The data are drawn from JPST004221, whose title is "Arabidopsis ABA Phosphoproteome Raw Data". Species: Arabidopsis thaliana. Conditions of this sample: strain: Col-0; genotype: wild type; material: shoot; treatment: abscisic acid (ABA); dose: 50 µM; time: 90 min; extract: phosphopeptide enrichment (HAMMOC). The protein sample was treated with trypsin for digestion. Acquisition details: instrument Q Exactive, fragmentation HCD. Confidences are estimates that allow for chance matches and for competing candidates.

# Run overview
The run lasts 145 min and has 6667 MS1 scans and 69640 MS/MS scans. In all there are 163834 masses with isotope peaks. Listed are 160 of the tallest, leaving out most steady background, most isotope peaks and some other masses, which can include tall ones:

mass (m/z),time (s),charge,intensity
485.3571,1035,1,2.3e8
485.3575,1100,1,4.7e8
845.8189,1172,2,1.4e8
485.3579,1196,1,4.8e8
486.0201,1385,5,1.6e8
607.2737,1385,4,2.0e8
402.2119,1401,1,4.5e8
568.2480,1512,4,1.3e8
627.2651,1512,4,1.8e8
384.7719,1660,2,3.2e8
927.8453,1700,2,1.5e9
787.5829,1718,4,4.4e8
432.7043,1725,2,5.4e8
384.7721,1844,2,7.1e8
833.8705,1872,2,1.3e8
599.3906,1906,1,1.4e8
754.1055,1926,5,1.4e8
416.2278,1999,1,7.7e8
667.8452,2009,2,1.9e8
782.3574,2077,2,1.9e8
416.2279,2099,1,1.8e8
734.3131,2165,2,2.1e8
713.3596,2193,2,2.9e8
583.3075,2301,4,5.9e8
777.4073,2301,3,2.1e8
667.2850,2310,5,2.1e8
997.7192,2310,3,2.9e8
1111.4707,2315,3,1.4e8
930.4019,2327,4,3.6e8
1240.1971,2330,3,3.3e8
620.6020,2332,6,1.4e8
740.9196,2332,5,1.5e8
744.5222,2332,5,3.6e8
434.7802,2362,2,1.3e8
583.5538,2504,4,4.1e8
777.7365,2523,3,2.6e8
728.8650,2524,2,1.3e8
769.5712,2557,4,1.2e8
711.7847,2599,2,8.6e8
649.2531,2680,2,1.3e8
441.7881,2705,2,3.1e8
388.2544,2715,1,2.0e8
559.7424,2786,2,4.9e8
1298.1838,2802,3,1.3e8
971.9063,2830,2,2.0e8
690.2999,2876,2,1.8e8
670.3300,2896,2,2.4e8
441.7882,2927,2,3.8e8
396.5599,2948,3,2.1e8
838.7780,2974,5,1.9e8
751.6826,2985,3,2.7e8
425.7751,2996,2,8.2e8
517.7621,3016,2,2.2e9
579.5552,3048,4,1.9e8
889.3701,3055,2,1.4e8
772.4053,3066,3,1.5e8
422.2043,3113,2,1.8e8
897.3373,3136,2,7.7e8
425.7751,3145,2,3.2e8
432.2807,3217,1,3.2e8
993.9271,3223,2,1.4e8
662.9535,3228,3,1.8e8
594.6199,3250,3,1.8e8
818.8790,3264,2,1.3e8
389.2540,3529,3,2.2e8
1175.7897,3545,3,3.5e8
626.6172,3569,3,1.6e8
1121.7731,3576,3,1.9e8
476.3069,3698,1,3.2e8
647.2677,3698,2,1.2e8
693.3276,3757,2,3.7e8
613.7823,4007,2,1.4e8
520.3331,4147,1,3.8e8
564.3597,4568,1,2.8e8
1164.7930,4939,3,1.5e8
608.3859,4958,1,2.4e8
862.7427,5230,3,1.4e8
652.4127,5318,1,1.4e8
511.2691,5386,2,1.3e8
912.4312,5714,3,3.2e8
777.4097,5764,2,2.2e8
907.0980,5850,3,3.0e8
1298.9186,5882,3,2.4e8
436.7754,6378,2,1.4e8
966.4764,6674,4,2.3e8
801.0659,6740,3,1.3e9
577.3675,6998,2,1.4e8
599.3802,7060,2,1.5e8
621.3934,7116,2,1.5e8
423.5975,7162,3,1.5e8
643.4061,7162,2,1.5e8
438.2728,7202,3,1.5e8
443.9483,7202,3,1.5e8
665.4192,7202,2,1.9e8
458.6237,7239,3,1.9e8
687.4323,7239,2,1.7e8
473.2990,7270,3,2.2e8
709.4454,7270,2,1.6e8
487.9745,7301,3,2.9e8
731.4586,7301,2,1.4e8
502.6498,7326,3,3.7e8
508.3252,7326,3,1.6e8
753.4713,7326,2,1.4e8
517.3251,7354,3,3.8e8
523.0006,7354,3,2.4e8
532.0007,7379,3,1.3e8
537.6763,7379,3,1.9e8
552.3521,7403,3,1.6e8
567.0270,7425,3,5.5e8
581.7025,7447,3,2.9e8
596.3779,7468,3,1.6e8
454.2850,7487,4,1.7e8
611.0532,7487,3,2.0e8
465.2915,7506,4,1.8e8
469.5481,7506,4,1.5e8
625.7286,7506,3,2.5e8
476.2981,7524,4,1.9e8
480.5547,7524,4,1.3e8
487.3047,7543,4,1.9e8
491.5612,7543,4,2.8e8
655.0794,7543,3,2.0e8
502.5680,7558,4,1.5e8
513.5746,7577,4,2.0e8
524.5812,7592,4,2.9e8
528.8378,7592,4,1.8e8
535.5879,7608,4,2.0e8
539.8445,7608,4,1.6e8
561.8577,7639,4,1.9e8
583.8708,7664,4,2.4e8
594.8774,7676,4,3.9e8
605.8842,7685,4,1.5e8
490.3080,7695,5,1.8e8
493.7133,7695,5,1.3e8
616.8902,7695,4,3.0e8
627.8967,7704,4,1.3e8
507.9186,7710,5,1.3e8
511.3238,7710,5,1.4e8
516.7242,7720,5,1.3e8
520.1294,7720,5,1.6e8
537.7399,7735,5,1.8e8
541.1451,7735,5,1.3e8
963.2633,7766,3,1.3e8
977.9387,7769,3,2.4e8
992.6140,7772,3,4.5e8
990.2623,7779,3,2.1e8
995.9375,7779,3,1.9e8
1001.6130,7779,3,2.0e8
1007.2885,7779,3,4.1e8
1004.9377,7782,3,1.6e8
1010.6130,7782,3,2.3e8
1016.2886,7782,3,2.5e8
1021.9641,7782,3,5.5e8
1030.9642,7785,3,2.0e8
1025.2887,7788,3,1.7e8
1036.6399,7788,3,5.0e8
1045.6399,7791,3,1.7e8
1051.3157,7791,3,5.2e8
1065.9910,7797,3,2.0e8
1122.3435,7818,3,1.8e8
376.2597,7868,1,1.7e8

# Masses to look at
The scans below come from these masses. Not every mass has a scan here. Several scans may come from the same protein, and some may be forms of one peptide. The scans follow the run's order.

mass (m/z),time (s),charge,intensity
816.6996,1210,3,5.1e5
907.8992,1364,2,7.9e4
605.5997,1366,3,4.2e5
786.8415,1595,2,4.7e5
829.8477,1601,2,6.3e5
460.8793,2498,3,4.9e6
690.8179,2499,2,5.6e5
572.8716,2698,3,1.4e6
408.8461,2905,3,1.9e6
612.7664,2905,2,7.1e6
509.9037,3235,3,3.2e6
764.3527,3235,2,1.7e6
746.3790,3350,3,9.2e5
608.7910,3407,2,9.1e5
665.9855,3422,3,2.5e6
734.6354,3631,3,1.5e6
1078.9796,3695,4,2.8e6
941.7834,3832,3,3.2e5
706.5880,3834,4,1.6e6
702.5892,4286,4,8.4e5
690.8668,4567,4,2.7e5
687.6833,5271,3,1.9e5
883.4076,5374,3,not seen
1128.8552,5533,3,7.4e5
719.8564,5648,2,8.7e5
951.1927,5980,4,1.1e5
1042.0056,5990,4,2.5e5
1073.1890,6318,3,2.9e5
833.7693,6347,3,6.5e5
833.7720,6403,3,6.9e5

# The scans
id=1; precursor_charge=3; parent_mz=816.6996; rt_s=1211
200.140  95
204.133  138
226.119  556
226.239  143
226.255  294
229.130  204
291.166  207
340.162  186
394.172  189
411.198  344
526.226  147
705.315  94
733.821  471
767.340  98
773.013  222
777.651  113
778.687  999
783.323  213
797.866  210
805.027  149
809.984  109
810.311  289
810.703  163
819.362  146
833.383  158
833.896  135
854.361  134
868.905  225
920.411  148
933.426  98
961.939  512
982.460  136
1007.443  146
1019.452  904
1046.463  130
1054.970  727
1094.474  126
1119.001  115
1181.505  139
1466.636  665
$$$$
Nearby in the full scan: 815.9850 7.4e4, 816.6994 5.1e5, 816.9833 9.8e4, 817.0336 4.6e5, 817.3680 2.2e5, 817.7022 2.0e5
Peak annotations: 200.140 internal AK | 204.133 y_2 | 226.119 internal PQ | 291.166 y_3 | 340.162 b_4 | 394.172 b_5-NH3 | 411.198 b_5 | 526.226 b_6 | 705.315 y_7 | 733.821 y_15^2+ | 778.687 y_24^3+ | 783.323 b_9 | 797.866 y_16^2+ | 810.703 p-H2O^3+ | 819.362 y_8 | 833.383 y_17^2+ | 854.361 b_10 | 868.905 y_18^2+ | 920.411 y_9 | 933.426 y_19^2+ | 961.939 y_20^2+ | 982.460 b_11 | 1007.443 y_10 | 1019.452 y_21^2+ | 1046.463 y_22-NH3^2+ | 1054.970 y_22^2+ | 1094.474 y_11 | 1119.001 y_23^2+ | 1181.505 y_12 | 1466.636 y_15
Candidates, best first:
  GGPQADGEAAKPSTSSSTNNNADSGK	high

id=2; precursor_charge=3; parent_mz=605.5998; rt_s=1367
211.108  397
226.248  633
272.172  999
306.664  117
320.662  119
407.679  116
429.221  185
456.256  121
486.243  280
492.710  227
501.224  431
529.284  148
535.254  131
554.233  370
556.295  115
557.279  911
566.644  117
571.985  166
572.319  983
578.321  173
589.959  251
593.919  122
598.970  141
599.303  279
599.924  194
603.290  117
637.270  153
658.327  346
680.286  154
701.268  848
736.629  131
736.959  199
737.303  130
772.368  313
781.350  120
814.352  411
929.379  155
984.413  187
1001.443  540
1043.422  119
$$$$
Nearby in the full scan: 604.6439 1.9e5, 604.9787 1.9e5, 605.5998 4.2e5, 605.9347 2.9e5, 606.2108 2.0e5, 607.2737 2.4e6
Peak annotations: 272.172 y_2 | 320.662 b_7-H2O^2+ | 407.679 y_6^2+ | 429.221 b_4 | 456.256 y_4-H3PO4 | 486.243 b_5 | 492.710 b_10-NH3^2+ | 501.224 b_10^2+ | 529.284 a_6 | 554.233 y_4 | 557.279 b_6 | 599.924 p-NH3^3+ | 603.290 y_5-H3PO4 | 637.270 y_5-CH4SO | 658.327 b_7 | 701.268 y_5 | 772.368 b_8 | 814.352 y_6 | 929.379 y_7 | 984.413 b_10-NH3 | 1001.443 b_10 | 1043.422 y_8
Candidates, best first:
  RNSAGATNNDIM[Oxidation]TT[Phospho]PR	fairly high

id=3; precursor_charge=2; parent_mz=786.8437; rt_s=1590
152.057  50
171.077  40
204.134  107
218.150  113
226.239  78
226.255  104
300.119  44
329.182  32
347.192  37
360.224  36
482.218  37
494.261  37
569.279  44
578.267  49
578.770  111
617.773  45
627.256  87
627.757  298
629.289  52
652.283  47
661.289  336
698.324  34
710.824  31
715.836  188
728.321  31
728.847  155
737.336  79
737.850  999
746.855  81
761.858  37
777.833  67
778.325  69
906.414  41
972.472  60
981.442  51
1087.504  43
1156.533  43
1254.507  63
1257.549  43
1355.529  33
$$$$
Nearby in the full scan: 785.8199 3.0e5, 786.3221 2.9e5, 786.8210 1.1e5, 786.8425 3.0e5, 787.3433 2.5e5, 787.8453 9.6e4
Peak annotations: 218.150 y_2 | 329.182 y_3-H2O | 347.192 y_3 | 494.261 y_4 | 569.279 b_5-H3PO4 | 698.324 b_6-H3PO4 | 737.850 p-H3PO4^2+ | 777.833 p-H2O^2+ | 778.325 p-NH3^2+ | 906.414 y_8 | 981.442 b_9-H3PO4 | 1257.549 b_11-H3PO4 | 1355.529 b_11
Candidates, best first:
  RQNTS[Phospho]EGPEFEAK	medium
  RQNT[Phospho]SEGPEFEAK	very low
The fragments leave the site open.

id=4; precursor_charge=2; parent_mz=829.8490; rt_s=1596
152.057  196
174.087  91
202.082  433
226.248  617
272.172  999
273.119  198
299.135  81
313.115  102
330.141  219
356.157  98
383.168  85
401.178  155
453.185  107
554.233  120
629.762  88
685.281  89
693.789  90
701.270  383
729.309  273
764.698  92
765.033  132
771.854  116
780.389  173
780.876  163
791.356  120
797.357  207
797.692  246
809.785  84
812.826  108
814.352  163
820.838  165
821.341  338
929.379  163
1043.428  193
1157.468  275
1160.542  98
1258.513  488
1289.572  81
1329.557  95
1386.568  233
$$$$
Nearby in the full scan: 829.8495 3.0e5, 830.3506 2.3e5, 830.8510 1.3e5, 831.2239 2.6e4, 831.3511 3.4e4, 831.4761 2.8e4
Compared with scan 2, the neutral mass is about 156.09 Da lighter. Shared peaks include scan 2's y_2, y_4, y_5, y_6, y_7 and y_8. Moved by the same mass: that scan's b_4 to 273.119 (b_3 here), b_5 to 330.141 (b_4 here), b_6 to 401.178 (b_5 here).
Peak annotations: 174.087 a_2 | 202.082 b_2 | 272.172 y_2 | 273.119 b_3 | 313.115 b_4-NH3 | 330.141 b_4 | 383.168 b_5-H2O | 401.178 b_5 | 453.185 y_3 | 554.233 y_4 | 629.762 y_10^2+ | 685.281 y_12-NH3^2+ | 693.789 y_12^2+ | 701.270 y_5 | 729.309 y_13^2+ | 814.352 y_6 | 820.838 p-H2O^2+ | 929.379 y_7 | 1043.428 y_8 | 1157.468 y_9 | 1160.542 y_10-H3PO4 | 1258.513 y_10 | 1329.557 y_11 | 1386.568 y_12
Candidates, best first:
  NSAGATNNDIM[Oxidation]TT[Phospho]PR	high

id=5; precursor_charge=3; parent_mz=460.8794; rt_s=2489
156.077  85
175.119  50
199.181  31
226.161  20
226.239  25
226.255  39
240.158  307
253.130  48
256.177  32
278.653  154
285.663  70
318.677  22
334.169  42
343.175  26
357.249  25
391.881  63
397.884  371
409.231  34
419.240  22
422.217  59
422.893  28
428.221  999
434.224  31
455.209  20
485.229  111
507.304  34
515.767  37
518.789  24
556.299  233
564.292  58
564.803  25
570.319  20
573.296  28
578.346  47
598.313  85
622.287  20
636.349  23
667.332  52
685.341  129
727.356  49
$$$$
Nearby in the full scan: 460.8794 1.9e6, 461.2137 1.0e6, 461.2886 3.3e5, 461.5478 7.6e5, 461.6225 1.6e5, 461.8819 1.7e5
Peak annotations: 156.077 y_1 | 253.130 y_2 | 256.177 b_2 | 278.653 y_4^2+ | 334.169 y_5-H2O^2+ | 343.175 y_5^2+ | 409.231 y_3 | 428.221 p-H3PO4^3+ | 434.224 y_7-H3PO4^2+ | 455.209 p-NH3^3+ | 485.229 b_4-H3PO4 | 515.767 b_8-H3PO4^2+ | 556.299 y_4 | 564.292 b_9-H3PO4^2+ | 598.313 b_5-H3PO4 | 667.332 y_5-H2O | 685.341 y_5 | 727.356 b_6-H3PO4
Candidates, best first:
  RVC[Carbamidomethyl]S[Phospho]LEFRPH	high

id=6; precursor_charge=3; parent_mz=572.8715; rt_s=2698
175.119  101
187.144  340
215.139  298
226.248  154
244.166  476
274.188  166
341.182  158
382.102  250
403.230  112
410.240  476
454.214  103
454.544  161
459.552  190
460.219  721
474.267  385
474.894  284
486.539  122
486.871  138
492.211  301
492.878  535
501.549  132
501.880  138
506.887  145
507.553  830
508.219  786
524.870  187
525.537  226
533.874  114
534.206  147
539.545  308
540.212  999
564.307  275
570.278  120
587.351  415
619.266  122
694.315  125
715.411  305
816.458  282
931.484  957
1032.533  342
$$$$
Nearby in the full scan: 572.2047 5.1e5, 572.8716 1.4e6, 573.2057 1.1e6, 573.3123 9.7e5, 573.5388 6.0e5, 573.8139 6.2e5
Peak annotations: none made
Candidates, best first: none found
Part of the spectrum fits: LTDTQLAEVR (2+), giving 175.119 y_1 | 215.139 b_2 | 274.188 y_2 | 403.230 y_3 | 474.267 y_4 | 587.351 y_5 | 715.411 y_6 | 816.458 y_7 | 931.484 y_8 | 1032.533 y_9

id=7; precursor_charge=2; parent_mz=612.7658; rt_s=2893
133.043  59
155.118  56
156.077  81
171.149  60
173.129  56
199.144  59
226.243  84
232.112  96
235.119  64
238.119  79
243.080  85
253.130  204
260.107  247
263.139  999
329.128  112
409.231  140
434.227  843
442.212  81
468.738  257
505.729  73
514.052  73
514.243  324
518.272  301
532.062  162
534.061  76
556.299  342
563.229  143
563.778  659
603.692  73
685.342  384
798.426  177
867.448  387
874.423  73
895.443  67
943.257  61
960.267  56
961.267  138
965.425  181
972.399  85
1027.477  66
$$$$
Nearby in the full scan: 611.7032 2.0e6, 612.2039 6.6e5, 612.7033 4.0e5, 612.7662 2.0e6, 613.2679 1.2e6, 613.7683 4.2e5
Compared with scan 5, this peptide measures about 156.10 Da lighter. The peaks in common include that scan's y_1, y_2, y_3, y_4 and y_5.
Peak annotations: 133.043 imm C(cam) | 156.077 y_1 | 232.112 a_2 | 235.119 y_2-H2O | 253.130 y_2 | 260.107 b_2 | 329.128 b_3-H3PO4 | 409.231 y_3 | 434.227 y_7-H3PO4^2+ | 442.212 b_4-H3PO4 | 514.243 y_8-H3PO4^2+ | 556.299 y_4 | 563.229 y_8^2+ | 563.778 p-H3PO4^2+ | 685.342 y_5 | 798.426 y_6 | 867.448 y_7-H3PO4 | 874.423 b_7-H3PO4 | 965.425 y_7 | 972.399 b_7 | 1027.477 y_8-H3PO4
Candidates, best first:
  VC[Carbamidomethyl]S[Phospho]LEFRPH	high

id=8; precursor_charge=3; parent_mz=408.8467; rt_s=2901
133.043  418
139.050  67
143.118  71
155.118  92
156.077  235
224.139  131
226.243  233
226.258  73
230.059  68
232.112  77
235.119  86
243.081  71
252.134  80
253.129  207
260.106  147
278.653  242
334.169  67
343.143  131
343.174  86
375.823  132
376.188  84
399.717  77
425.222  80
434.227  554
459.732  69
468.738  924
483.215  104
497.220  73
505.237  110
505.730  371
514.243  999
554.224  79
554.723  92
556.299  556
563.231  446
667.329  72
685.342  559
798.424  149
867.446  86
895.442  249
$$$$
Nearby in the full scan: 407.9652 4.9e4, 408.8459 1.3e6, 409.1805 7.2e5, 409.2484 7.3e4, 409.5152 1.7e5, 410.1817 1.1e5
Same neutral mass as scan 7, at another charge and at about the same time. Shared peaks include that scan's b_2, y_1, y_2, y_4, y_5, y_6 and y_8^2+.
Peak annotations: 133.043 imm C(cam) | 156.077 y_1 | 232.112 a_2 | 235.119 y_2-H2O | 253.129 y_2 | 260.106 b_2 | 278.653 y_4^2+ | 334.169 y_5-H2O^2+ | 343.174 y_5^2+ | 375.823 y_8^3+ | 376.188 p-H3PO4^3+ | 399.717 y_6^2+ | 434.227 y_7-H3PO4^2+ | 483.215 y_7^2+ | 514.243 y_8-H3PO4^2+ | 554.224 y_8-H2O^2+ | 554.723 y_8-NH3^2+ | 556.299 y_4 | 563.231 y_8^2+ | 667.329 y_5-H2O | 685.342 y_5 | 798.424 y_6 | 867.446 y_7-H3PO4
Candidates, best first:
  VC[Carbamidomethyl]S[Phospho]LEFRPH	high

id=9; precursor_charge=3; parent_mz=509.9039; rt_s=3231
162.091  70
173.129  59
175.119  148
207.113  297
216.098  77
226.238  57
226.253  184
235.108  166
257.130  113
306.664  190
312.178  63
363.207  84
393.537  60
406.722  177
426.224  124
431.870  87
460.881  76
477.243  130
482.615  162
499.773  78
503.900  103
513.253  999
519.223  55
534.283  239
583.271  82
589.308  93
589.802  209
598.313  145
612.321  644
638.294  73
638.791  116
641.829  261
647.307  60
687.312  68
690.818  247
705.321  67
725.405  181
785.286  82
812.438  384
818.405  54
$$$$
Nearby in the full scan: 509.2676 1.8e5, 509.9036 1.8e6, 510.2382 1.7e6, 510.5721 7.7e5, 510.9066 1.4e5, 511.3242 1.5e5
Peak annotations: 175.119 y_1 | 207.113 a_2 | 216.098 internal SQ | 235.108 b_2 | 257.130 y_4^2+ | 306.664 y_5^2+ | 312.178 y_2 | 363.207 y_6^2+ | 406.722 y_7^2+ | 426.224 y_3 | 431.870 y_11^3+ | 460.881 y_12^3+ | 477.243 p-H3PO4^3+ | 499.773 y_9^2+ | 503.900 p-H2O^3+ | 513.253 y_4 | 519.223 b_5-H3PO4 | 534.283 y_10-H3PO4^2+ | 583.271 y_10^2+ | 598.313 y_11-H3PO4^2+ | 612.321 y_5 | 638.294 y_11-H2O^2+ | 638.791 y_11-NH3^2+ | 641.829 y_12-H3PO4^2+ | 647.307 y_11^2+ | 690.818 y_12^2+ | 705.321 b_7-H3PO4 | 725.405 y_6 | 785.286 b_7-H2O | 812.438 y_7 | 818.405 b_8-H3PO4
Candidates, best first:
  FSQS[Phospho]SVSLVSNHR	fairly high
  FSQSS[Phospho]VSLVSNHR	very low
The fragments leave the site open.

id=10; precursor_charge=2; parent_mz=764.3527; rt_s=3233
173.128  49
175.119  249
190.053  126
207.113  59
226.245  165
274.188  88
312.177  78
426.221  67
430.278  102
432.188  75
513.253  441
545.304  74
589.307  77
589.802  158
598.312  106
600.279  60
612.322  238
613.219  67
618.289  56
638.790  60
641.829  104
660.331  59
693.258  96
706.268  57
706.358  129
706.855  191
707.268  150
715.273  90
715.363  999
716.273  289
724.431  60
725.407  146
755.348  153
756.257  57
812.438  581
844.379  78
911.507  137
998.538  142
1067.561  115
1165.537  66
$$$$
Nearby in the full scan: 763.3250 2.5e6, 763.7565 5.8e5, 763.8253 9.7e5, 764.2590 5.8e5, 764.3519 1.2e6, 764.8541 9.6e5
The same neutral mass as scan 9, in a different charge state and at about the same time. The peaks in common include that scan's y_1, y_2, y_3, y_4, y_5, y_6 and y_7.
Peak annotations: 175.119 y_1 | 207.113 a_2 | 312.177 y_2 | 426.221 y_3 | 432.188 b_4-H3PO4 | 513.253 y_4 | 598.312 y_11-H3PO4^2+ | 612.322 y_5 | 618.289 b_6-H3PO4 | 638.790 y_11-NH3^2+ | 641.829 y_12-H3PO4^2+ | 715.363 p-H3PO4^2+ | 725.407 y_6 | 755.348 p-H2O^2+ | 812.438 y_7 | 911.507 y_8 | 998.538 y_9 | 1067.561 y_10-H3PO4 | 1165.537 y_10
Candidates, best first:
  FSQS[Phospho]SVSLVSNHR	high

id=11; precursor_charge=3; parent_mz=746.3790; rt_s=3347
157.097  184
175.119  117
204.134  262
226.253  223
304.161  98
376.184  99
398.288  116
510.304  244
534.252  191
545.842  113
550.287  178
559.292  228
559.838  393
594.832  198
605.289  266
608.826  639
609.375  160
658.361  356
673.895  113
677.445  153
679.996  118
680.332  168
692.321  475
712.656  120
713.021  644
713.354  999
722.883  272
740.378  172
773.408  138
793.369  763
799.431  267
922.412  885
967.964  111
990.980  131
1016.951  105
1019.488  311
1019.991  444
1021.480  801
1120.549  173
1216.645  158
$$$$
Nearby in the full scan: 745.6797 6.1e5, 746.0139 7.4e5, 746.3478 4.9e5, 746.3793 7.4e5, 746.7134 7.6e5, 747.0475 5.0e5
Peak annotations: 175.119 y_1 | 304.161 y_2 | 398.288 b_3 | 510.304 b_10-H3PO4^2+ | 534.252 y_4 | 550.287 b_10-H2O^2+ | 559.292 b_10^2+ | 559.838 b_11-H3PO4^2+ | 605.289 y_5 | 608.826 b_11^2+ | 609.375 b_12-H3PO4^2+ | 658.361 b_12^2+ | 673.895 b_13-H3PO4^2+ | 677.445 b_6-H3PO4 | 692.321 y_6 | 722.883 b_13^2+ | 740.378 p-H2O^3+ | 773.408 b_14^2+ | 793.369 y_7 | 922.412 y_8 | 1021.480 y_9 | 1120.549 y_10 | 1216.645 b_11
Candidates, best first:
  LKRPLS[Phospho]PSSAVVETSATEER	fairly high
  LKRPLSPS[Phospho]SAVVETSATEER	very low
  LKRPLSPSS[Phospho]AVVETSATEER	very low
The fragments leave the site open.

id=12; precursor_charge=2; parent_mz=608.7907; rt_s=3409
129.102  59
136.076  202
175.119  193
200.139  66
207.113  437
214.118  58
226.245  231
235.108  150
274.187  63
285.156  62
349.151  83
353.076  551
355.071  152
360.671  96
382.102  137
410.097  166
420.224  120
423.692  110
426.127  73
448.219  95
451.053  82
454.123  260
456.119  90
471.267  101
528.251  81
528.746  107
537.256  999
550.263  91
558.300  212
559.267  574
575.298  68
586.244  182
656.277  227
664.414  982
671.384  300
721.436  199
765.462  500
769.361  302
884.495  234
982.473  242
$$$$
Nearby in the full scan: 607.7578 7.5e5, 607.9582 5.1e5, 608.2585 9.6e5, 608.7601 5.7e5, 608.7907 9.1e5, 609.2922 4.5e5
Peak annotations: 136.076 imm Y | 175.119 y_1 | 207.113 a_2 | 214.118 internal GGV | 235.108 b_2 | 274.187 y_2 | 349.151 b_4 | 420.224 a_5 | 448.219 b_5 | 471.267 y_5-H3PO4 | 558.300 y_6-H3PO4 | 656.277 y_6 | 671.384 y_7-H3PO4 | 769.361 y_7 | 884.495 y_10-H3PO4 | 982.473 y_10
Candidates, best first:
  AYGGVLSGS[Phospho]AVR	medium
  AYGGVLS[Phospho]GSAVR	very low
The fragments leave the site open.

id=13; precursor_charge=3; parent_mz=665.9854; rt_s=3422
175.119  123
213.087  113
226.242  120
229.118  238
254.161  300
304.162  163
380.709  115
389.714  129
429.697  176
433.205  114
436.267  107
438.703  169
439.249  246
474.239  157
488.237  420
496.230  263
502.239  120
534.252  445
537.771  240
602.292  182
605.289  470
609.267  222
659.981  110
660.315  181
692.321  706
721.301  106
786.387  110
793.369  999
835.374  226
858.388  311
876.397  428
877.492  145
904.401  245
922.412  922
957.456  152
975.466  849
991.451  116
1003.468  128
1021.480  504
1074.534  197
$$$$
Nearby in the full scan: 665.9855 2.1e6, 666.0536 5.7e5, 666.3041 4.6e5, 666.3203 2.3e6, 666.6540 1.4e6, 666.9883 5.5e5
Compared with scan 11, the neutral mass is about 241.18 Da lighter. The peaks in common include that scan's y_1, y_2, y_5, y_6, y_7, y_8 and y_9. Moved by the same mass, divided by the ion's charge: that scan's b_10^2+ to 438.703 (b_8^2+ here), b_11 to 975.466 (b_9 here), b_11^2+ to 488.237 (b_9^2+ here), b_12^2+ to 537.771 (b_10^2+ here), b_13^2+ to 602.292 (b_11^2+ here).
Peak annotations: 175.119 y_1 | 229.118 internal VE | 254.161 b_2 | 304.162 y_2 | 389.714 b_8-H3PO4^2+ | 429.697 b_8-H2O^2+ | 433.205 y_3 | 436.267 b_4-H3PO4 | 438.703 b_8^2+ | 439.249 b_9-H3PO4^2+ | 488.237 b_9^2+ | 502.239 y_9-H2O^2+ | 537.771 b_10^2+ | 602.292 b_11^2+ | 605.289 y_5 | 659.981 p-H2O^3+ | 660.315 p-NH3^3+ | 692.321 y_6 | 793.369 y_7 | 858.388 b_8-H2O | 876.397 b_8 | 877.492 b_9-H3PO4 | 904.401 y_8-H2O | 922.412 y_8 | 957.456 b_9-H2O | 975.466 b_9 | 1003.468 y_9-H2O | 1021.480 y_9 | 1074.534 b_10
Candidates, best first:
  RPLS[Phospho]PSSAVVETSATEER	fairly high
  RPLSPS[Phospho]SAVVETSATEER	very low
The fragments leave the site open.

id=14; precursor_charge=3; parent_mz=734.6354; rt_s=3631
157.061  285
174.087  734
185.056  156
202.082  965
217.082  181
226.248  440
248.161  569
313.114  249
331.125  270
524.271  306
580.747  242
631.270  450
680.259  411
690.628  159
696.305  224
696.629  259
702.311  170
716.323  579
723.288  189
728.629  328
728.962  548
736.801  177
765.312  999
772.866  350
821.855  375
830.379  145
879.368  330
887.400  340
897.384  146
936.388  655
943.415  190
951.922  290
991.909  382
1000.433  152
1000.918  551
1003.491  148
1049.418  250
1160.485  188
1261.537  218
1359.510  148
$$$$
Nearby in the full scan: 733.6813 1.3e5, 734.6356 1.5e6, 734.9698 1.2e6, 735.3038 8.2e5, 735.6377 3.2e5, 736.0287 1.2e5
Peak annotations: 174.087 a_2 | 185.056 b_2-NH3 | 202.082 b_2 | 217.082 internal SE | 248.161 y_2 | 313.114 b_3-H2O | 331.125 b_3 | 524.271 y_4 | 580.747 y_10-H3PO4^2+ | 631.270 y_11-H3PO4^2+ | 680.259 y_11^2+ | 716.323 y_13-H3PO4^2+ | 728.629 p-H2O^3+ | 728.962 p-NH3^3+ | 736.801 y_12^2+ | 765.312 y_13^2+ | 772.866 y_14-H3PO4^2+ | 821.855 y_14^2+ | 830.379 y_15-H3PO4^2+ | 879.368 y_15^2+ | 887.400 y_16-H3PO4^2+ | 897.384 y_7 | 936.388 y_16^2+ | 951.922 y_17-H3PO4^2+ | 991.909 y_17-H2O^2+ | 1000.918 y_17^2+ | 1160.485 y_10-H3PO4 | 1261.537 y_11-H3PO4 | 1359.510 y_11
Candidates, best first:
  NSENDLGITGS[Phospho]HEEDFETK	high

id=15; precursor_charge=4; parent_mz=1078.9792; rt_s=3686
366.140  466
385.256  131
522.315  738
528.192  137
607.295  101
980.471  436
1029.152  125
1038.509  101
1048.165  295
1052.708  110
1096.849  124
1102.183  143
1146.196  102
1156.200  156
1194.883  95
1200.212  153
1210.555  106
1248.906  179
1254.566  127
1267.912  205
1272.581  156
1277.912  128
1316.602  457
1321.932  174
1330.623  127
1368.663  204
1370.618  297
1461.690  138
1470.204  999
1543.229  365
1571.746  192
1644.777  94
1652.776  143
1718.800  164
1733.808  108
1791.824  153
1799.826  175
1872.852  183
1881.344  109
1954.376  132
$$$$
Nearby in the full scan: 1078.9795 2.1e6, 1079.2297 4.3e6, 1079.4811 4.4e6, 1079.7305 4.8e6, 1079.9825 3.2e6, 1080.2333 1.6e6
Peak annotations: none made
Candidates, best first: no peptide assigned

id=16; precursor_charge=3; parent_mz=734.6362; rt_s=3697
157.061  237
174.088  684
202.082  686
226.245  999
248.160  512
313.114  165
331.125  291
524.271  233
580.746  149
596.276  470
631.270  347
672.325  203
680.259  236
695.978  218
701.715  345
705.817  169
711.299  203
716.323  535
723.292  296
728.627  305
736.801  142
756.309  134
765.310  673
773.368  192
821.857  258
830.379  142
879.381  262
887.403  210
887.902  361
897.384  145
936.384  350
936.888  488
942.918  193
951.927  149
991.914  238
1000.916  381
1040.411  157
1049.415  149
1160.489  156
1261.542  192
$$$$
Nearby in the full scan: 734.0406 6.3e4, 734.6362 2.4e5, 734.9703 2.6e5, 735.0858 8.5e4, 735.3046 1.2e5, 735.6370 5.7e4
The same precursor as scan 14. Shared peaks include that scan's y_4, y_7, y_11^2+, y_12^2+, y_13^2+, y_14^2+, y_16^2+ and y_17^2+.
Peak annotations: 174.088 a_2 | 202.082 b_2 | 248.160 y_2 | 313.114 b_3-H2O | 331.125 b_3 | 524.271 y_4 | 580.746 y_10-H3PO4^2+ | 631.270 y_11-H3PO4^2+ | 680.259 y_11^2+ | 716.323 y_13-H3PO4^2+ | 728.627 p-H2O^3+ | 736.801 y_12^2+ | 756.309 y_13-H2O^2+ | 765.310 y_13^2+ | 821.857 y_14^2+ | 830.379 y_15-H3PO4^2+ | 887.403 y_16-H3PO4^2+ | 887.902 y_16-H3PO4^2+ isotope | 897.384 y_7 | 936.384 y_16^2+ | 936.888 y_16^2+ isotope | 951.927 y_17-H3PO4^2+ | 1000.916 y_17^2+ | 1160.489 y_10-H3PO4 | 1261.542 y_11-H3PO4
Candidates, best first:
  NSENDLGITGS[Phospho]HEEDFETK	high

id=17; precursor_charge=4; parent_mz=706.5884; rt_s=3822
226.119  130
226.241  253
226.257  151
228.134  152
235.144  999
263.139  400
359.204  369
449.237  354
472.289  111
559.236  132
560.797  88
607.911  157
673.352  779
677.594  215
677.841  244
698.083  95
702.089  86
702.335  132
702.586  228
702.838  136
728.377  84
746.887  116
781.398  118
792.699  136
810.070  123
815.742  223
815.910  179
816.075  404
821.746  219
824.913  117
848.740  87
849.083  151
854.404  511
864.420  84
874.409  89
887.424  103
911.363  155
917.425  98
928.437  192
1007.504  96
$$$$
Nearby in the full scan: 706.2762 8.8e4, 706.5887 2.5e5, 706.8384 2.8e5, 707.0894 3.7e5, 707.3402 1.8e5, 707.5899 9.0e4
Peak annotations: 226.119 internal PQ | 228.134 y_4-NH3^2+ | 235.144 a_2 | 263.139 b_2 | 359.204 y_3 | 449.237 y_12^3+ | 472.289 y_4 | 560.797 y_10^2+ | 673.352 y_12^2+ | 702.089 p-H2O^4+ | 702.335 p-NH3^4+ | 702.586 p-NH3^4+ isotope | 702.838 p-NH3^4+ 2nd isotope | 746.887 y_13^2+ | 781.398 y_14-H3PO4^2+ | 792.699 y_21^3+ | 824.913 y_15-H3PO4^2+ | 854.404 y_23^3+ | 887.424 y_24^3+ | 917.425 y_16^2+ | 1007.504 y_9
Candidates, best first:
  YVGKPLM[Oxidation]ANSSS[Phospho]FPQLSSSHHIPSR	fairly high
  YVGKPLM[Oxidation]ANSS[Phospho]SFPQLSSSHHIPSR	very low
The fragments leave the site open.

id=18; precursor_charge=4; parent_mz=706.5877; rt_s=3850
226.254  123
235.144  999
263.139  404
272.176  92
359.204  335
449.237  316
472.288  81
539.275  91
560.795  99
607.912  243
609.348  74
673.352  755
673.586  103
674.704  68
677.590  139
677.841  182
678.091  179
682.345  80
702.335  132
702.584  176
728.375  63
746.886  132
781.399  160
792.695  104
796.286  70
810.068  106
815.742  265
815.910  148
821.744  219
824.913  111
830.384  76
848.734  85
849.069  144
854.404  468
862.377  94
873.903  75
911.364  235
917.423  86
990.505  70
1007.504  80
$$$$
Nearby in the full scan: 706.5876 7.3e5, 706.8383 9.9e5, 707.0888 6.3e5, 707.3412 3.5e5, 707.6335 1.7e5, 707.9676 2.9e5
The same precursor as scan 17 and at about the same time. The peaks in common include that scan's y_9, y_10^2+, y_12^2+, y_12^3+, y_13^2+, y_16^2+, y_21^3+ and y_23^3+.
Peak annotations: 235.144 a_2 | 263.139 b_2 | 359.204 y_3 | 449.237 y_12^3+ | 472.288 y_4 | 539.275 b_10^2+ | 560.795 y_10^2+ | 609.348 y_5 | 673.352 y_12^2+ | 702.335 p-NH3^4+ | 702.584 p-NH3^4+ isotope | 746.886 y_13^2+ | 781.399 y_14-H3PO4^2+ | 792.695 y_21^3+ | 824.913 y_15-H3PO4^2+ | 830.384 y_14^2+ | 854.404 y_23^3+ | 873.903 y_15^2+ | 917.423 y_16^2+ | 990.505 b_9 | 1007.504 y_9
Candidates, best first:
  YVGKPLM[Oxidation]ANSSS[Phospho]FPQLSSSHHIPSR	fairly high

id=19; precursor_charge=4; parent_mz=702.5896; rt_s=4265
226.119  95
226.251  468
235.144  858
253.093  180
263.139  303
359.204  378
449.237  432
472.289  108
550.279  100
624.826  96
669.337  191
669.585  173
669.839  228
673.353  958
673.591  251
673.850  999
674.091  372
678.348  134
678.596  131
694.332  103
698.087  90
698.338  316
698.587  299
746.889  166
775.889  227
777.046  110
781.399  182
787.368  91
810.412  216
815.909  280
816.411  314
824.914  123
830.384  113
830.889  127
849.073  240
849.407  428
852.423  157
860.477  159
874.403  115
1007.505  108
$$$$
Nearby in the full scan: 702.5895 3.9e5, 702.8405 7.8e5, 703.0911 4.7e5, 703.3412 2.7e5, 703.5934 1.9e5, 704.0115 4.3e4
Relative to scan 18, the neutral mass is about 15.99 Da lighter. Recurring here: scan 18's b_2, y_3, y_4, y_9, y_12^2+, y_12^3+, y_13^2+ and y_14^2+. Moved by the same mass, divided by the ion's charge: that scan's y_21^3+ to 787.368, y_23^3+ to 849.073.
Peak annotations: 226.119 internal PQ | 235.144 a_2 | 263.139 b_2 | 359.204 y_3 | 449.237 y_12^3+ | 472.289 y_4 | 624.826 y_11^2+ | 673.353 y_12^2+ | 673.850 y_12^2+ isotope | 698.087 p-H2O^4+ | 698.338 p-NH3^4+ | 698.587 p-NH3^4+ isotope | 746.889 y_13^2+ | 781.399 y_14-H3PO4^2+ | 787.368 y_21^3+ | 816.411 y_7-NH3 | 824.914 y_15-H3PO4^2+ | 830.384 y_14^2+ | 830.889 y_14^2+ isotope | 849.073 y_23^3+ | 849.407 b_23^3+ | 860.477 b_8 | 1007.505 y_9
Candidates, best first:
  YVGKPLMANSSS[Phospho]FPQLSSSHHIPSR	fairly high

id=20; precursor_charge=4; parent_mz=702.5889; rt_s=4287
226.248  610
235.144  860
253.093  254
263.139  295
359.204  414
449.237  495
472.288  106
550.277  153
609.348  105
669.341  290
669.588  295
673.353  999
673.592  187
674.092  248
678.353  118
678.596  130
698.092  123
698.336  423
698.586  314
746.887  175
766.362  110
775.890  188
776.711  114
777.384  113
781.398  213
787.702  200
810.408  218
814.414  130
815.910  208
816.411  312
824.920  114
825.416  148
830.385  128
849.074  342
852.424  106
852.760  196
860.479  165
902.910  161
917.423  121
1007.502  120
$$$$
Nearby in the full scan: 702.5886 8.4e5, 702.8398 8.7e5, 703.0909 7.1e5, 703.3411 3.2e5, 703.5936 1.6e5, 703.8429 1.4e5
The same precursor as scan 19 and at about the same time. Recurring here: that scan's y_3, y_4, y_9, y_12^2+, y_12^3+, y_13^2+, y_14^2+ and y_23^3+.
Peak annotations: 235.144 a_2 | 263.139 b_2 | 359.204 y_3 | 449.237 y_12^3+ | 472.288 y_4 | 609.348 y_5 | 673.353 y_12^2+ | 698.092 p-H2O^4+ | 698.336 p-NH3^4+ | 698.586 p-NH3^4+ isotope | 746.887 y_13^2+ | 781.398 y_14-H3PO4^2+ | 816.411 y_7-NH3 | 824.920 y_15-H3PO4^2+ | 825.416 y_15-H3PO4^2+ isotope | 830.385 y_14^2+ | 849.074 y_23^3+ | 860.479 b_8 | 917.423 y_16^2+ | 1007.502 y_9
Candidates, best first:
  YVGKPLMANSSS[Phospho]FPQLSSSHHIPSR	fairly high

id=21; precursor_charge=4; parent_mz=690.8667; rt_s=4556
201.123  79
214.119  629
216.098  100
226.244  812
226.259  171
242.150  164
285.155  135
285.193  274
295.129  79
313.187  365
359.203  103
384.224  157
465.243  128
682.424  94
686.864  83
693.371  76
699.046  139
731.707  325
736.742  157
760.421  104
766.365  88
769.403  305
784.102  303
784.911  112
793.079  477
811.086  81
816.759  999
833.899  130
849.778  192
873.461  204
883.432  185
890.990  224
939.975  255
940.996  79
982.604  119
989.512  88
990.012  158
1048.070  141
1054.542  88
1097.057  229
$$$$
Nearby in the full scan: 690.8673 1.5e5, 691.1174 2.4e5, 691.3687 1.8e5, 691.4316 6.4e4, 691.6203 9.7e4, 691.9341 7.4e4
Peak annotations: none made
Candidates, best first: none found

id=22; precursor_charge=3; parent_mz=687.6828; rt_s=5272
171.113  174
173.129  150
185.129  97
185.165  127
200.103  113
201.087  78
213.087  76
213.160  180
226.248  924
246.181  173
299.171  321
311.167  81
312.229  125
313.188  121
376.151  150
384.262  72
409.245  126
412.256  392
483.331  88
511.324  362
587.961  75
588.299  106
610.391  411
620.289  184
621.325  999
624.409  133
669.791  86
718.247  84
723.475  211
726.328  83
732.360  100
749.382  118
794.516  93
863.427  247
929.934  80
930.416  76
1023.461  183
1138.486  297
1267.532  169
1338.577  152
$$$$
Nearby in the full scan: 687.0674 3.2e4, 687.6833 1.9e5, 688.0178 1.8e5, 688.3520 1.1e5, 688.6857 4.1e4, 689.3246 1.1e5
Peak annotations: 171.113 b_2 | 185.129 internal LA | 185.165 internal LV-CO | 200.103 internal AQ | 201.087 internal AE | 213.087 internal PD | 213.160 internal LV | 246.181 y_2 | 299.171 b_3 | 311.167 y_5^2+ | 312.229 internal LVV | 313.188 internal AQL | 376.151 internal PDY | 384.262 a_4 | 409.245 y_3 | 412.256 b_4 | 483.331 a_5 | 511.324 b_5 | 588.299 y_15^3+ | 610.391 b_6 | 621.325 y_5 | 669.791 y_11^2+ | 723.475 b_7 | 726.328 y_12^2+ | 732.360 y_6-NH3 | 749.382 y_6 | 794.516 b_8 | 863.427 y_7 | 1023.461 y_8 | 1138.486 y_9 | 1267.532 y_10 | 1338.577 y_11
Candidates, best first:
  VAQLVVLAEDC[Carbamidomethyl]NQPDYVK	high

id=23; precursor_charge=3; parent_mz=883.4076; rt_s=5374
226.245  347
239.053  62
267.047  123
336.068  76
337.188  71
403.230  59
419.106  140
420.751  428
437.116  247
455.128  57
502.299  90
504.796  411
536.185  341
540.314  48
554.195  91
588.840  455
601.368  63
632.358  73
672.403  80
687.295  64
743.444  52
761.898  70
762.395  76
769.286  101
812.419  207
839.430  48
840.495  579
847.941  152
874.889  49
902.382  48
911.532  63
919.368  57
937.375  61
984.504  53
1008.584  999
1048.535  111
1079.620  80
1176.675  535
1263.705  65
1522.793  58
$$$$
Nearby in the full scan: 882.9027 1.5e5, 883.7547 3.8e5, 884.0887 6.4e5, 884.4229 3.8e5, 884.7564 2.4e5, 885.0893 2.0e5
Peak annotations: none made
Candidates, best first: unassigned

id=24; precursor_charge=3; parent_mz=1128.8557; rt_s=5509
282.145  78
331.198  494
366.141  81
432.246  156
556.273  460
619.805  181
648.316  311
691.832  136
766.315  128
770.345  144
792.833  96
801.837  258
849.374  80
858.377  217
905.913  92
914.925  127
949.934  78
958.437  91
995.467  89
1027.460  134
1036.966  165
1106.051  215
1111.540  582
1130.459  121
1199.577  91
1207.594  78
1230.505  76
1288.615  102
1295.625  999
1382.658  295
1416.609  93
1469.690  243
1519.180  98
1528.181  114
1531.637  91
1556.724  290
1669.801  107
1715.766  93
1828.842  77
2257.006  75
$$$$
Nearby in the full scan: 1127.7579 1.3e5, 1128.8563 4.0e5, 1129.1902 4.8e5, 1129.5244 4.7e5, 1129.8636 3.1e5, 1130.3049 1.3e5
Peak annotations: 282.145 internal PSP | 331.198 y_3 | 432.246 y_4 | 556.273 y_10^2+ | 648.316 y_12^2+ | 691.832 y_13^2+ | 766.315 b_14^2+ | 770.345 y_15-NH3^2+ | 792.833 b_15-H2O^2+ | 801.837 b_15^2+ | 849.374 b_16-H2O^2+ | 858.377 b_16^2+ | 905.913 b_17-H2O^2+ | 914.925 b_17^2+ | 958.437 b_18^2+ | 1036.966 b_20-NH3^2+ | 1111.540 y_10 | 1230.505 b_11 | 1295.625 y_12 | 1382.658 y_13 | 1416.609 b_13 | 1469.690 y_14 | 1519.180 b_29-NH3^2+ | 1531.637 b_14 | 1556.724 y_15 | 1669.801 y_16 | 1715.766 b_16 | 1828.842 b_17 | 2257.006 b_22-NH3
Candidates, best first:
  SRTSSDSS[Phospho]QLTSVDALLSSSPSPPQNNETPSK	very low
  S[Phospho]RTSSDSSQLTSVDALLSSSPSPPQNNETPSK	very low
  SRTSSDS[Phospho]SQLTSVDALLSSSPSPPQNNETPSK	very low
  SRTSS[Phospho]DSSQLTSVDALLSSSPSPPQNNETPSK	very low
The fragments leave the site open.

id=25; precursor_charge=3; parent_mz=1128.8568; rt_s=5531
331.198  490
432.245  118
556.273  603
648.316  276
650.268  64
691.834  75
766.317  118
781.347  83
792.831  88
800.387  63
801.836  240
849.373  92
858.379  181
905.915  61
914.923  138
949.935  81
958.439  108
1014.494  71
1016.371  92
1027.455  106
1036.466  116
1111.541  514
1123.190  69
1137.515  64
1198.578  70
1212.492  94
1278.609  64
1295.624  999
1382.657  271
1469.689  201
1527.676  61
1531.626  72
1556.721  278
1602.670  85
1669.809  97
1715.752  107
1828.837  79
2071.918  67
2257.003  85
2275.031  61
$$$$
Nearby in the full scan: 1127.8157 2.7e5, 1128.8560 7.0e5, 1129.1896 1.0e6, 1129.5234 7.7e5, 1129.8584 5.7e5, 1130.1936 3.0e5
Peak annotations: 331.198 y_3 | 432.245 y_4 | 556.273 y_10^2+ | 648.316 y_12^2+ | 650.268 b_12-H2O^2+ | 691.834 y_13^2+ | 766.317 b_14^2+ | 792.831 b_15-H2O^2+ | 801.836 b_15^2+ | 849.373 b_16-H2O^2+ | 858.379 b_16^2+ | 905.915 b_17-H2O^2+ | 914.923 b_17^2+ | 958.439 b_18^2+ | 1014.494 y_9 | 1016.371 b_9 | 1036.466 b_20-H2O^2+ | 1111.541 y_10 | 1137.515 b_22^2+ | 1198.578 y_11 | 1212.492 b_11-H2O | 1278.609 y_12-NH3 | 1295.624 y_12 | 1382.657 y_13 | 1469.689 y_14 | 1527.676 b_29^2+ | 1531.626 b_14 | 1556.721 y_15 | 1602.670 b_15 | 1669.809 y_16 | 1715.752 b_16 | 1828.837 b_17 | 2071.918 b_20-H2O | 2257.003 b_22-NH3
Candidates, best first:
  SRTSSDS[Phospho]SQLTSVDALLSSSPSPPQNNETPSK	very low
  SRTSS[Phospho]DSSQLTSVDALLSSSPSPPQNNETPSK	very low
  SRTS[Phospho]SDSSQLTSVDALLSSSPSPPQNNETPSK	very low
  SRTSSDSS[Phospho]QLTSVDALLSSSPSPPQNNETPSK	very low
The fragments leave the site open.

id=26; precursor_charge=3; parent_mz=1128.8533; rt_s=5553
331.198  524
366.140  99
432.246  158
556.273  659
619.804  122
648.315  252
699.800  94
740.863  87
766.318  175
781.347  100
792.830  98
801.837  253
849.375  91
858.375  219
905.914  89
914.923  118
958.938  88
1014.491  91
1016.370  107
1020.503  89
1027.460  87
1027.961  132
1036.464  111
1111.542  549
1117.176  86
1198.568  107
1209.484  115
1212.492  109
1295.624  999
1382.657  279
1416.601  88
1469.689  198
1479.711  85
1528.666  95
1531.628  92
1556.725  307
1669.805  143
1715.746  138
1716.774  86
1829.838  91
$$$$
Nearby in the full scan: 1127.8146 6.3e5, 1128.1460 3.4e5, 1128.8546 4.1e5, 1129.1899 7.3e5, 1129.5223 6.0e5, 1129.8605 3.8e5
Peak annotations: 331.198 y_3 | 432.246 y_4 | 556.273 y_10^2+ | 648.315 y_12^2+ | 699.800 b_13-H2O^2+ | 766.318 b_14^2+ | 792.830 b_15-H2O^2+ | 801.837 b_15^2+ | 849.375 b_16-H2O^2+ | 858.375 b_16^2+ | 905.914 b_17-H2O^2+ | 914.923 b_17^2+ | 1014.491 y_9 | 1016.370 b_9 | 1036.464 b_20-H2O^2+ | 1111.542 y_10 | 1198.568 y_11 | 1212.492 b_11-H2O | 1295.624 y_12 | 1382.657 y_13 | 1416.601 b_13 | 1469.689 y_14 | 1531.628 b_14 | 1556.725 y_15 | 1669.805 y_16 | 1715.746 b_16
Candidates, best first:
  SRTSSDS[Phospho]SQLTSVDALLSSSPSPPQNNETPSK	very low
  SRTSS[Phospho]DSSQLTSVDALLSSSPSPPQNNETPSK	very low
  SRTS[Phospho]SDSSQLTSVDALLSSSPSPPQNNETPSK	very low
  S[Phospho]RTSSDSSQLTSVDALLSSSPSPPQNNETPSK	very low
The fragments leave the site open.

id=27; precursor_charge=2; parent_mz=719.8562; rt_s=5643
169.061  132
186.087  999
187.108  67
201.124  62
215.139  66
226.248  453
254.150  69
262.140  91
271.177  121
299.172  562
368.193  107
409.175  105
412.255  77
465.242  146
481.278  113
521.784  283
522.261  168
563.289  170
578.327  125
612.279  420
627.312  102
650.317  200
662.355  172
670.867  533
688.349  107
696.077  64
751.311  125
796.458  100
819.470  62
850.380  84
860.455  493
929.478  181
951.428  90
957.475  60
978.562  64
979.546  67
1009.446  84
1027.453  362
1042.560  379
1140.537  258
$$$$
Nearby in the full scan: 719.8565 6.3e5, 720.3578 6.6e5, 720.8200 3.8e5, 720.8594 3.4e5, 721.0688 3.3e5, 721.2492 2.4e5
Peak annotations: 169.061 b_2-NH3 | 186.087 b_2 | 262.140 y_2 | 271.177 a_3 | 299.172 b_3 | 409.175 y_3 | 412.255 b_4 | 465.242 y_8-H3PO4^2+ | 481.278 b_5-H3PO4 | 521.784 y_9-H3PO4^2+ | 522.261 y_4 | 578.327 b_6-H3PO4 | 627.312 y_10^2+ | 650.317 y_5 | 670.867 p-H3PO4^2+ | 796.458 y_7-CH4SO | 819.470 b_8-H3PO4 | 860.455 y_7 | 929.478 y_8-H3PO4 | 1009.446 y_8-H2O | 1027.453 y_8 | 1042.560 y_9-H3PO4 | 1140.537 y_9
Candidates, best first:
  ANILS[Phospho]PIQLM[Oxidation]DK	high

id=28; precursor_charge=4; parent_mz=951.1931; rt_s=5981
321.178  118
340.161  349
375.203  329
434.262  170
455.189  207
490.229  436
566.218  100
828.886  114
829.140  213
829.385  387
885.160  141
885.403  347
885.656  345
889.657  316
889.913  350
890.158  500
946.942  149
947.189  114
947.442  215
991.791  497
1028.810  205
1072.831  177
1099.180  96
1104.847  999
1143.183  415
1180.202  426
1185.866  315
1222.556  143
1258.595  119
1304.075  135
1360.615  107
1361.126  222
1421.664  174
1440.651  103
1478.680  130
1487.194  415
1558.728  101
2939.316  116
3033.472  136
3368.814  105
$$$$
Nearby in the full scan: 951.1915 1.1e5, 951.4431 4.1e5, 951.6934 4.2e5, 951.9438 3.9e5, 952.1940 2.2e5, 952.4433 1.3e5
Peak annotations: 321.178 y_3 | 340.161 internal PNQ | 375.203 b_3 | 434.262 y_4 | 455.189 internal QDPN | 490.229 b_4 | 829.385 b_7 | 889.657 y_29^4+ | 889.913 y_29^4+ isotope | 890.158 y_29^4+ 2nd isotope | 946.942 p-NH3^4+ | 947.189 p-NH3^4+ isotope | 947.442 p-NH3^4+ 2nd isotope | 991.791 y_24^3+ | 1104.847 y_27^3+ | 1143.183 y_28^3+ | 1185.866 y_29^3+ | 1222.556 y_19^2+ | 1258.595 y_10 | 1304.075 y_20^2+ | 1360.615 y_21^2+ | 1361.126 y_21^2+ isotope | 1421.664 y_11 | 1478.680 y_24-NH3^2+ | 1487.194 y_24^2+ | 1558.728 y_12
Candidates, best first:
  FVQDPNQPGVLYNHDNEYLHYQDDW[Trp->Kynurenin]YILSSK	very low

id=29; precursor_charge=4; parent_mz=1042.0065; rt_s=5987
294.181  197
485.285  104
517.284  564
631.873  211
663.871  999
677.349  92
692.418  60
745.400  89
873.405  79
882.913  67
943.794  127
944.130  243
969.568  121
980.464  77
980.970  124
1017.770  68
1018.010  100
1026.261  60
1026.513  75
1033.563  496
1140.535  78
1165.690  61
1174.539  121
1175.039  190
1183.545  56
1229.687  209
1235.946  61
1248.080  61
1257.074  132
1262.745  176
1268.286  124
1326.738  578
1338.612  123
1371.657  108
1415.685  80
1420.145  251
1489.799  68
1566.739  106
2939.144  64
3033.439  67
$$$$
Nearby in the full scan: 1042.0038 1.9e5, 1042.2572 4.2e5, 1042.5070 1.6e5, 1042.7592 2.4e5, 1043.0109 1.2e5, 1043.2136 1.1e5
Peak annotations: 294.181 internal PPV | 485.285 y_9-CH4SO^2+ | 517.284 y_9^2+ | 631.873 y_12-CH4SO^2+ | 663.871 y_12^2+ | 677.349 b_13-H3PO4^2+ | 692.418 y_6 | 745.400 y_13^2+ | 873.405 b_16-H2O^2+ | 969.568 y_9-CH4SO | 980.464 b_18^2+ | 980.970 b_18^2+ isotope | 1033.563 y_9 | 1165.690 y_11-CH4SO | 1174.539 b_22-H2O^2+ | 1175.039 b_22-NH3^2+ | 1183.545 b_22^2+ | 1229.687 y_11 | 1248.080 b_23-H2O^2+ | 1257.074 b_23^2+ | 1262.745 y_12-CH4SO | 1268.286 y_34^3+ | 1326.738 y_12 | 1338.612 b_24^2+ | 1420.145 b_25^2+ | 1489.799 y_13 | 1566.739 b_28^2+
Candidates, best first:
  SFKPS[Phospho]PSATRPQSPQSPVFDGSFYYPPVPPM[Oxidation]PGLHIR	low
  SFKPSPSATRPQS[Phospho]PQSPVFDGSFYYPPVPPM[Oxidation]PGLHIR	very low
  SFKPSPS[Phospho]ATRPQSPQSPVFDGSFYYPPVPPM[Oxidation]PGLHIR	very low
The fragments leave the site open.

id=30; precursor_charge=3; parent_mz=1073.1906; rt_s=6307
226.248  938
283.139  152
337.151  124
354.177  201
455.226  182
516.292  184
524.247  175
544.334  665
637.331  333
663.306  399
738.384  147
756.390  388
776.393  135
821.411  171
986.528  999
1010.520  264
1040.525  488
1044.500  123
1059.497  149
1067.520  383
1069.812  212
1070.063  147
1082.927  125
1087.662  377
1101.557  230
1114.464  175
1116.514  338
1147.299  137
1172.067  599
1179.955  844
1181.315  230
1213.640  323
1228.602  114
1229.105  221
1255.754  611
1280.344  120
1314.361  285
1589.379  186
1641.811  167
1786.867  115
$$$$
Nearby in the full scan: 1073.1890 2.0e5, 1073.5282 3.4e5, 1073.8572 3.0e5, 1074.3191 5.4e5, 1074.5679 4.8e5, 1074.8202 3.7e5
Peak annotations: 663.306 y_7 | 776.393 y_8 | 821.411 y_17^2+ | 986.528 y_10 | 1040.525 p-H3PO4^3+ | 1101.557 y_11 | 1116.514 b_20^2+ | 1641.811 y_17
Candidates, best first:
  VC[Carbamidomethyl]SLEFRPHLLGS[Phospho]PDSGLADPLLGASGSER	very low
  VC[Carbamidomethyl]S[Phospho]LEFRPHLLGSPDSGLADPLLGASGSER	very low
The fragments leave the site open.

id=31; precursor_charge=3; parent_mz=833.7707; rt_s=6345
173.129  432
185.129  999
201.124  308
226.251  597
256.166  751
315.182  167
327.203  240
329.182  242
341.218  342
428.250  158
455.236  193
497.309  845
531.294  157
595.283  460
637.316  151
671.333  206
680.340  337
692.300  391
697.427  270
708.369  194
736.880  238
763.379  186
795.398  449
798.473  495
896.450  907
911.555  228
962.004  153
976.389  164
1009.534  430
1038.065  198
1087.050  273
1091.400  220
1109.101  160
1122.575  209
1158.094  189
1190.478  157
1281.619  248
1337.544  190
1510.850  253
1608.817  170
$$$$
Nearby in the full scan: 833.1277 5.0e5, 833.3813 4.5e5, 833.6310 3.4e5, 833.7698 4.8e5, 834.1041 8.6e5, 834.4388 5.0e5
Peak annotations: 185.129 b_2 | 201.124 y_2-NH3 | 256.166 b_3 | 315.182 internal WK | 327.203 b_4 | 497.309 y_5-H3PO4 | 595.283 y_5 | 637.316 b_12-NH3^2+ | 680.340 b_13-H2O^2+ | 697.427 y_7-H3PO4 | 708.369 y_6 | 736.880 b_14-H2O^2+ | 763.379 b_7 | 795.398 y_7 | 798.473 y_8-H3PO4 | 896.450 y_8 | 911.555 y_9-H3PO4 | 962.004 y_17^2+ | 1009.534 y_9 | 1038.065 y_19-H3PO4^2+ | 1087.050 y_19^2+ | 1109.101 y_21-H3PO4^2+ | 1122.575 y_20^2+ | 1158.094 y_21^2+ | 1510.850 y_15-H3PO4 | 1608.817 y_15
Candidates, best first:
  LAAASYWKPQSSSLLTSLPS[Phospho]IAK	high

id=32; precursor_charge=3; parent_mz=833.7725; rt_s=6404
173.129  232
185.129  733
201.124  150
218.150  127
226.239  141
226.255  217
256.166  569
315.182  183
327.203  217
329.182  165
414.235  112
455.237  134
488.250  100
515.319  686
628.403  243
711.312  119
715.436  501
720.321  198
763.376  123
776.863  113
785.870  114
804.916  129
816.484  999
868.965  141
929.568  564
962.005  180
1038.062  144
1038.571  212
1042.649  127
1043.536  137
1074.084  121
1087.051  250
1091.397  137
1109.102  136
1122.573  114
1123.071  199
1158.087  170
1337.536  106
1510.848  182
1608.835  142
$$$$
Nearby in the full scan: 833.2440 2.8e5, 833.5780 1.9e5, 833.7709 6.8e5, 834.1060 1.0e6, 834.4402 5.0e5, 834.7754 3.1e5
Peak annotations: 185.129 b_2 | 201.124 y_2-NH3 | 218.150 y_2 | 256.166 b_3 | 315.182 internal WK | 327.203 b_4 | 414.235 b_5 | 515.319 y_5 | 628.403 y_6 | 715.436 y_7 | 720.321 b_13-H2O^2+ | 763.376 b_7 | 776.863 b_14-H2O^2+ | 785.870 b_14^2+ | 804.916 y_15^2+ | 816.484 y_8 | 868.965 y_16^2+ | 929.568 y_9 | 962.005 y_17^2+ | 1038.062 y_19-H3PO4^2+ | 1038.571 y_19-H3PO4^2+ isotope | 1042.649 y_10 | 1043.536 y_18^2+ | 1087.051 y_19^2+ | 1109.102 y_21-H3PO4^2+ | 1122.573 y_20^2+ | 1123.071 y_20^2+ isotope | 1158.087 y_21^2+ | 1510.848 y_15-H3PO4 | 1608.835 y_15
Candidates, best first:
  LAAASYWKPQS[Phospho]SSLLTSLPSIAK	low
  LAAASYWKPQSS[Phospho]SLLTSLPSIAK	very low
  LAAASYWKPQSSS[Phospho]LLTSLPSIAK	very low
The fragments leave the site open.

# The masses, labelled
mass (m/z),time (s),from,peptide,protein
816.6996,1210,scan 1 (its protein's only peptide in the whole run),GGPQADGEAAKPSTSSSTNNNADSGK,CSU2 (rests on one peptide)
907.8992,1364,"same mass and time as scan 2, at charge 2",RNSAGATNNDIM[Oxidation]TT[Phospho]PR,MAP65-7
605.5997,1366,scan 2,RNSAGATNNDIM[Oxidation]TT[Phospho]PR,MAP65-7
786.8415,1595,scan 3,RQNTS[Phospho]EGPEFEAK (site uncertain),DDI1
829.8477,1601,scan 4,NSAGATNNDIM[Oxidation]TT[Phospho]PR,MAP65-7
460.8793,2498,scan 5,RVC[Carbamidomethyl]S[Phospho]LEFRPH,RAPTOR1
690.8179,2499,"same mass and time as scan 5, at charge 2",RVC[Carbamidomethyl]S[Phospho]LEFRPH,RAPTOR1
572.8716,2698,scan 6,unknown,-
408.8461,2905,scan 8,VC[Carbamidomethyl]S[Phospho]LEFRPH,RAPTOR1
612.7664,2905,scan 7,VC[Carbamidomethyl]S[Phospho]LEFRPH,RAPTOR1
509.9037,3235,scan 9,FSQS[Phospho]SVSLVSNHR (site uncertain),RAPTOR1
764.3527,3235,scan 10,FSQS[Phospho]SVSLVSNHR,RAPTOR1
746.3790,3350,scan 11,LKRPLS[Phospho]PSSAVVETSATEER (site uncertain),AP2-like ethylene-responsive transcription factor SNZ (Q9LQ71)
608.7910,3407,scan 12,AYGGVLSGS[Phospho]AVR (site uncertain),RPL34A (or a close relative)
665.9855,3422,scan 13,RPLS[Phospho]PSSAVVETSATEER (site uncertain),AP2-like ethylene-responsive transcription factor SNZ (Q9LQ71)
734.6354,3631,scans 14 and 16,NSENDLGITGS[Phospho]HEEDFETK,ATML1
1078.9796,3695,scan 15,unknown,-
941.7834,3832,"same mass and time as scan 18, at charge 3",YVGKPLM[Oxidation]ANSSS[Phospho]FPQLSSSHHIPSR,ATML1
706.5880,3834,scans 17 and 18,YVGKPLM[Oxidation]ANSSS[Phospho]FPQLSSSHHIPSR,ATML1
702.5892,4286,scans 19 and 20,YVGKPLMANSSS[Phospho]FPQLSSSHHIPSR,ATML1
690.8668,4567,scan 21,unknown,-
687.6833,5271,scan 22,VAQLVVLAEDC[Carbamidomethyl]NQPDYVK,RPS12A
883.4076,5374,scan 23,unknown,-
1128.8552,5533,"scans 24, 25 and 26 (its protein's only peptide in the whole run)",SRTSSDS[Phospho]SQLTSVDALLSSSPSPPQNNETPSK (only a guess),"COG6, if the peptide is right (rests on one peptide)"
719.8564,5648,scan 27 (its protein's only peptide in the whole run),ANILS[Phospho]PIQLM[Oxidation]DK,At2g19790 (rests on one peptide)
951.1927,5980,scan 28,FVQDPNQPGVLYNHDNEYLHYQDDW[Trp->Kynurenin]YILSSK (only a guess),"VDE1, if the peptide is right"
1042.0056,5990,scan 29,SFKPS[Phospho]PSATRPQSPQSPVFDGSFYYPPVPPM[Oxidation]PGLHIR (uncertain),"CID3, if the peptide is right"
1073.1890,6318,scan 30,VC[Carbamidomethyl]SLEFRPHLLGS[Phospho]PDSGLADPLLGASGSER (only a guess),"RAPTOR1, if the peptide is right"
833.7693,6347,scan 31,LAAASYWKPQSSSLLTSLPS[Phospho]IAK,RAPTOR1
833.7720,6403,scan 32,LAAASYWKPQS[Phospho]SSLLTSLPSIAK (site uncertain),RAPTOR1

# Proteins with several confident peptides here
- Scans 2 and 4: 2 peptides of 65-kDa microtubule-associated protein 7 (MAP65-7, Q8L836). These scans cover residues 538-553 of its 603 residues.
- Scans 5, 7, 8, 9, 10, 31 and 32: 4 peptides of Regulatory-associated protein of TOR 1 (RAPTOR1, Q93YQ1). These scans cover residues 11-23, 729-751 and 928-937 of its 1344 residues. Scan 30 may belong here too.
- Scans 11 and 13: 2 peptides of AP2-like ethylene-responsive transcription factor SNZ (At1g01840, Q9LQ71). These scans cover residues 106-125 of its 152 residues.
- Scans 14, 16, 17, 18, 19 and 20: 2 peptides of Homeobox-leucine zipper protein MERISTEM L1 (ATML1, Q8RWU4). These scans cover residues 20-38 and 192-216 of its 762 residues.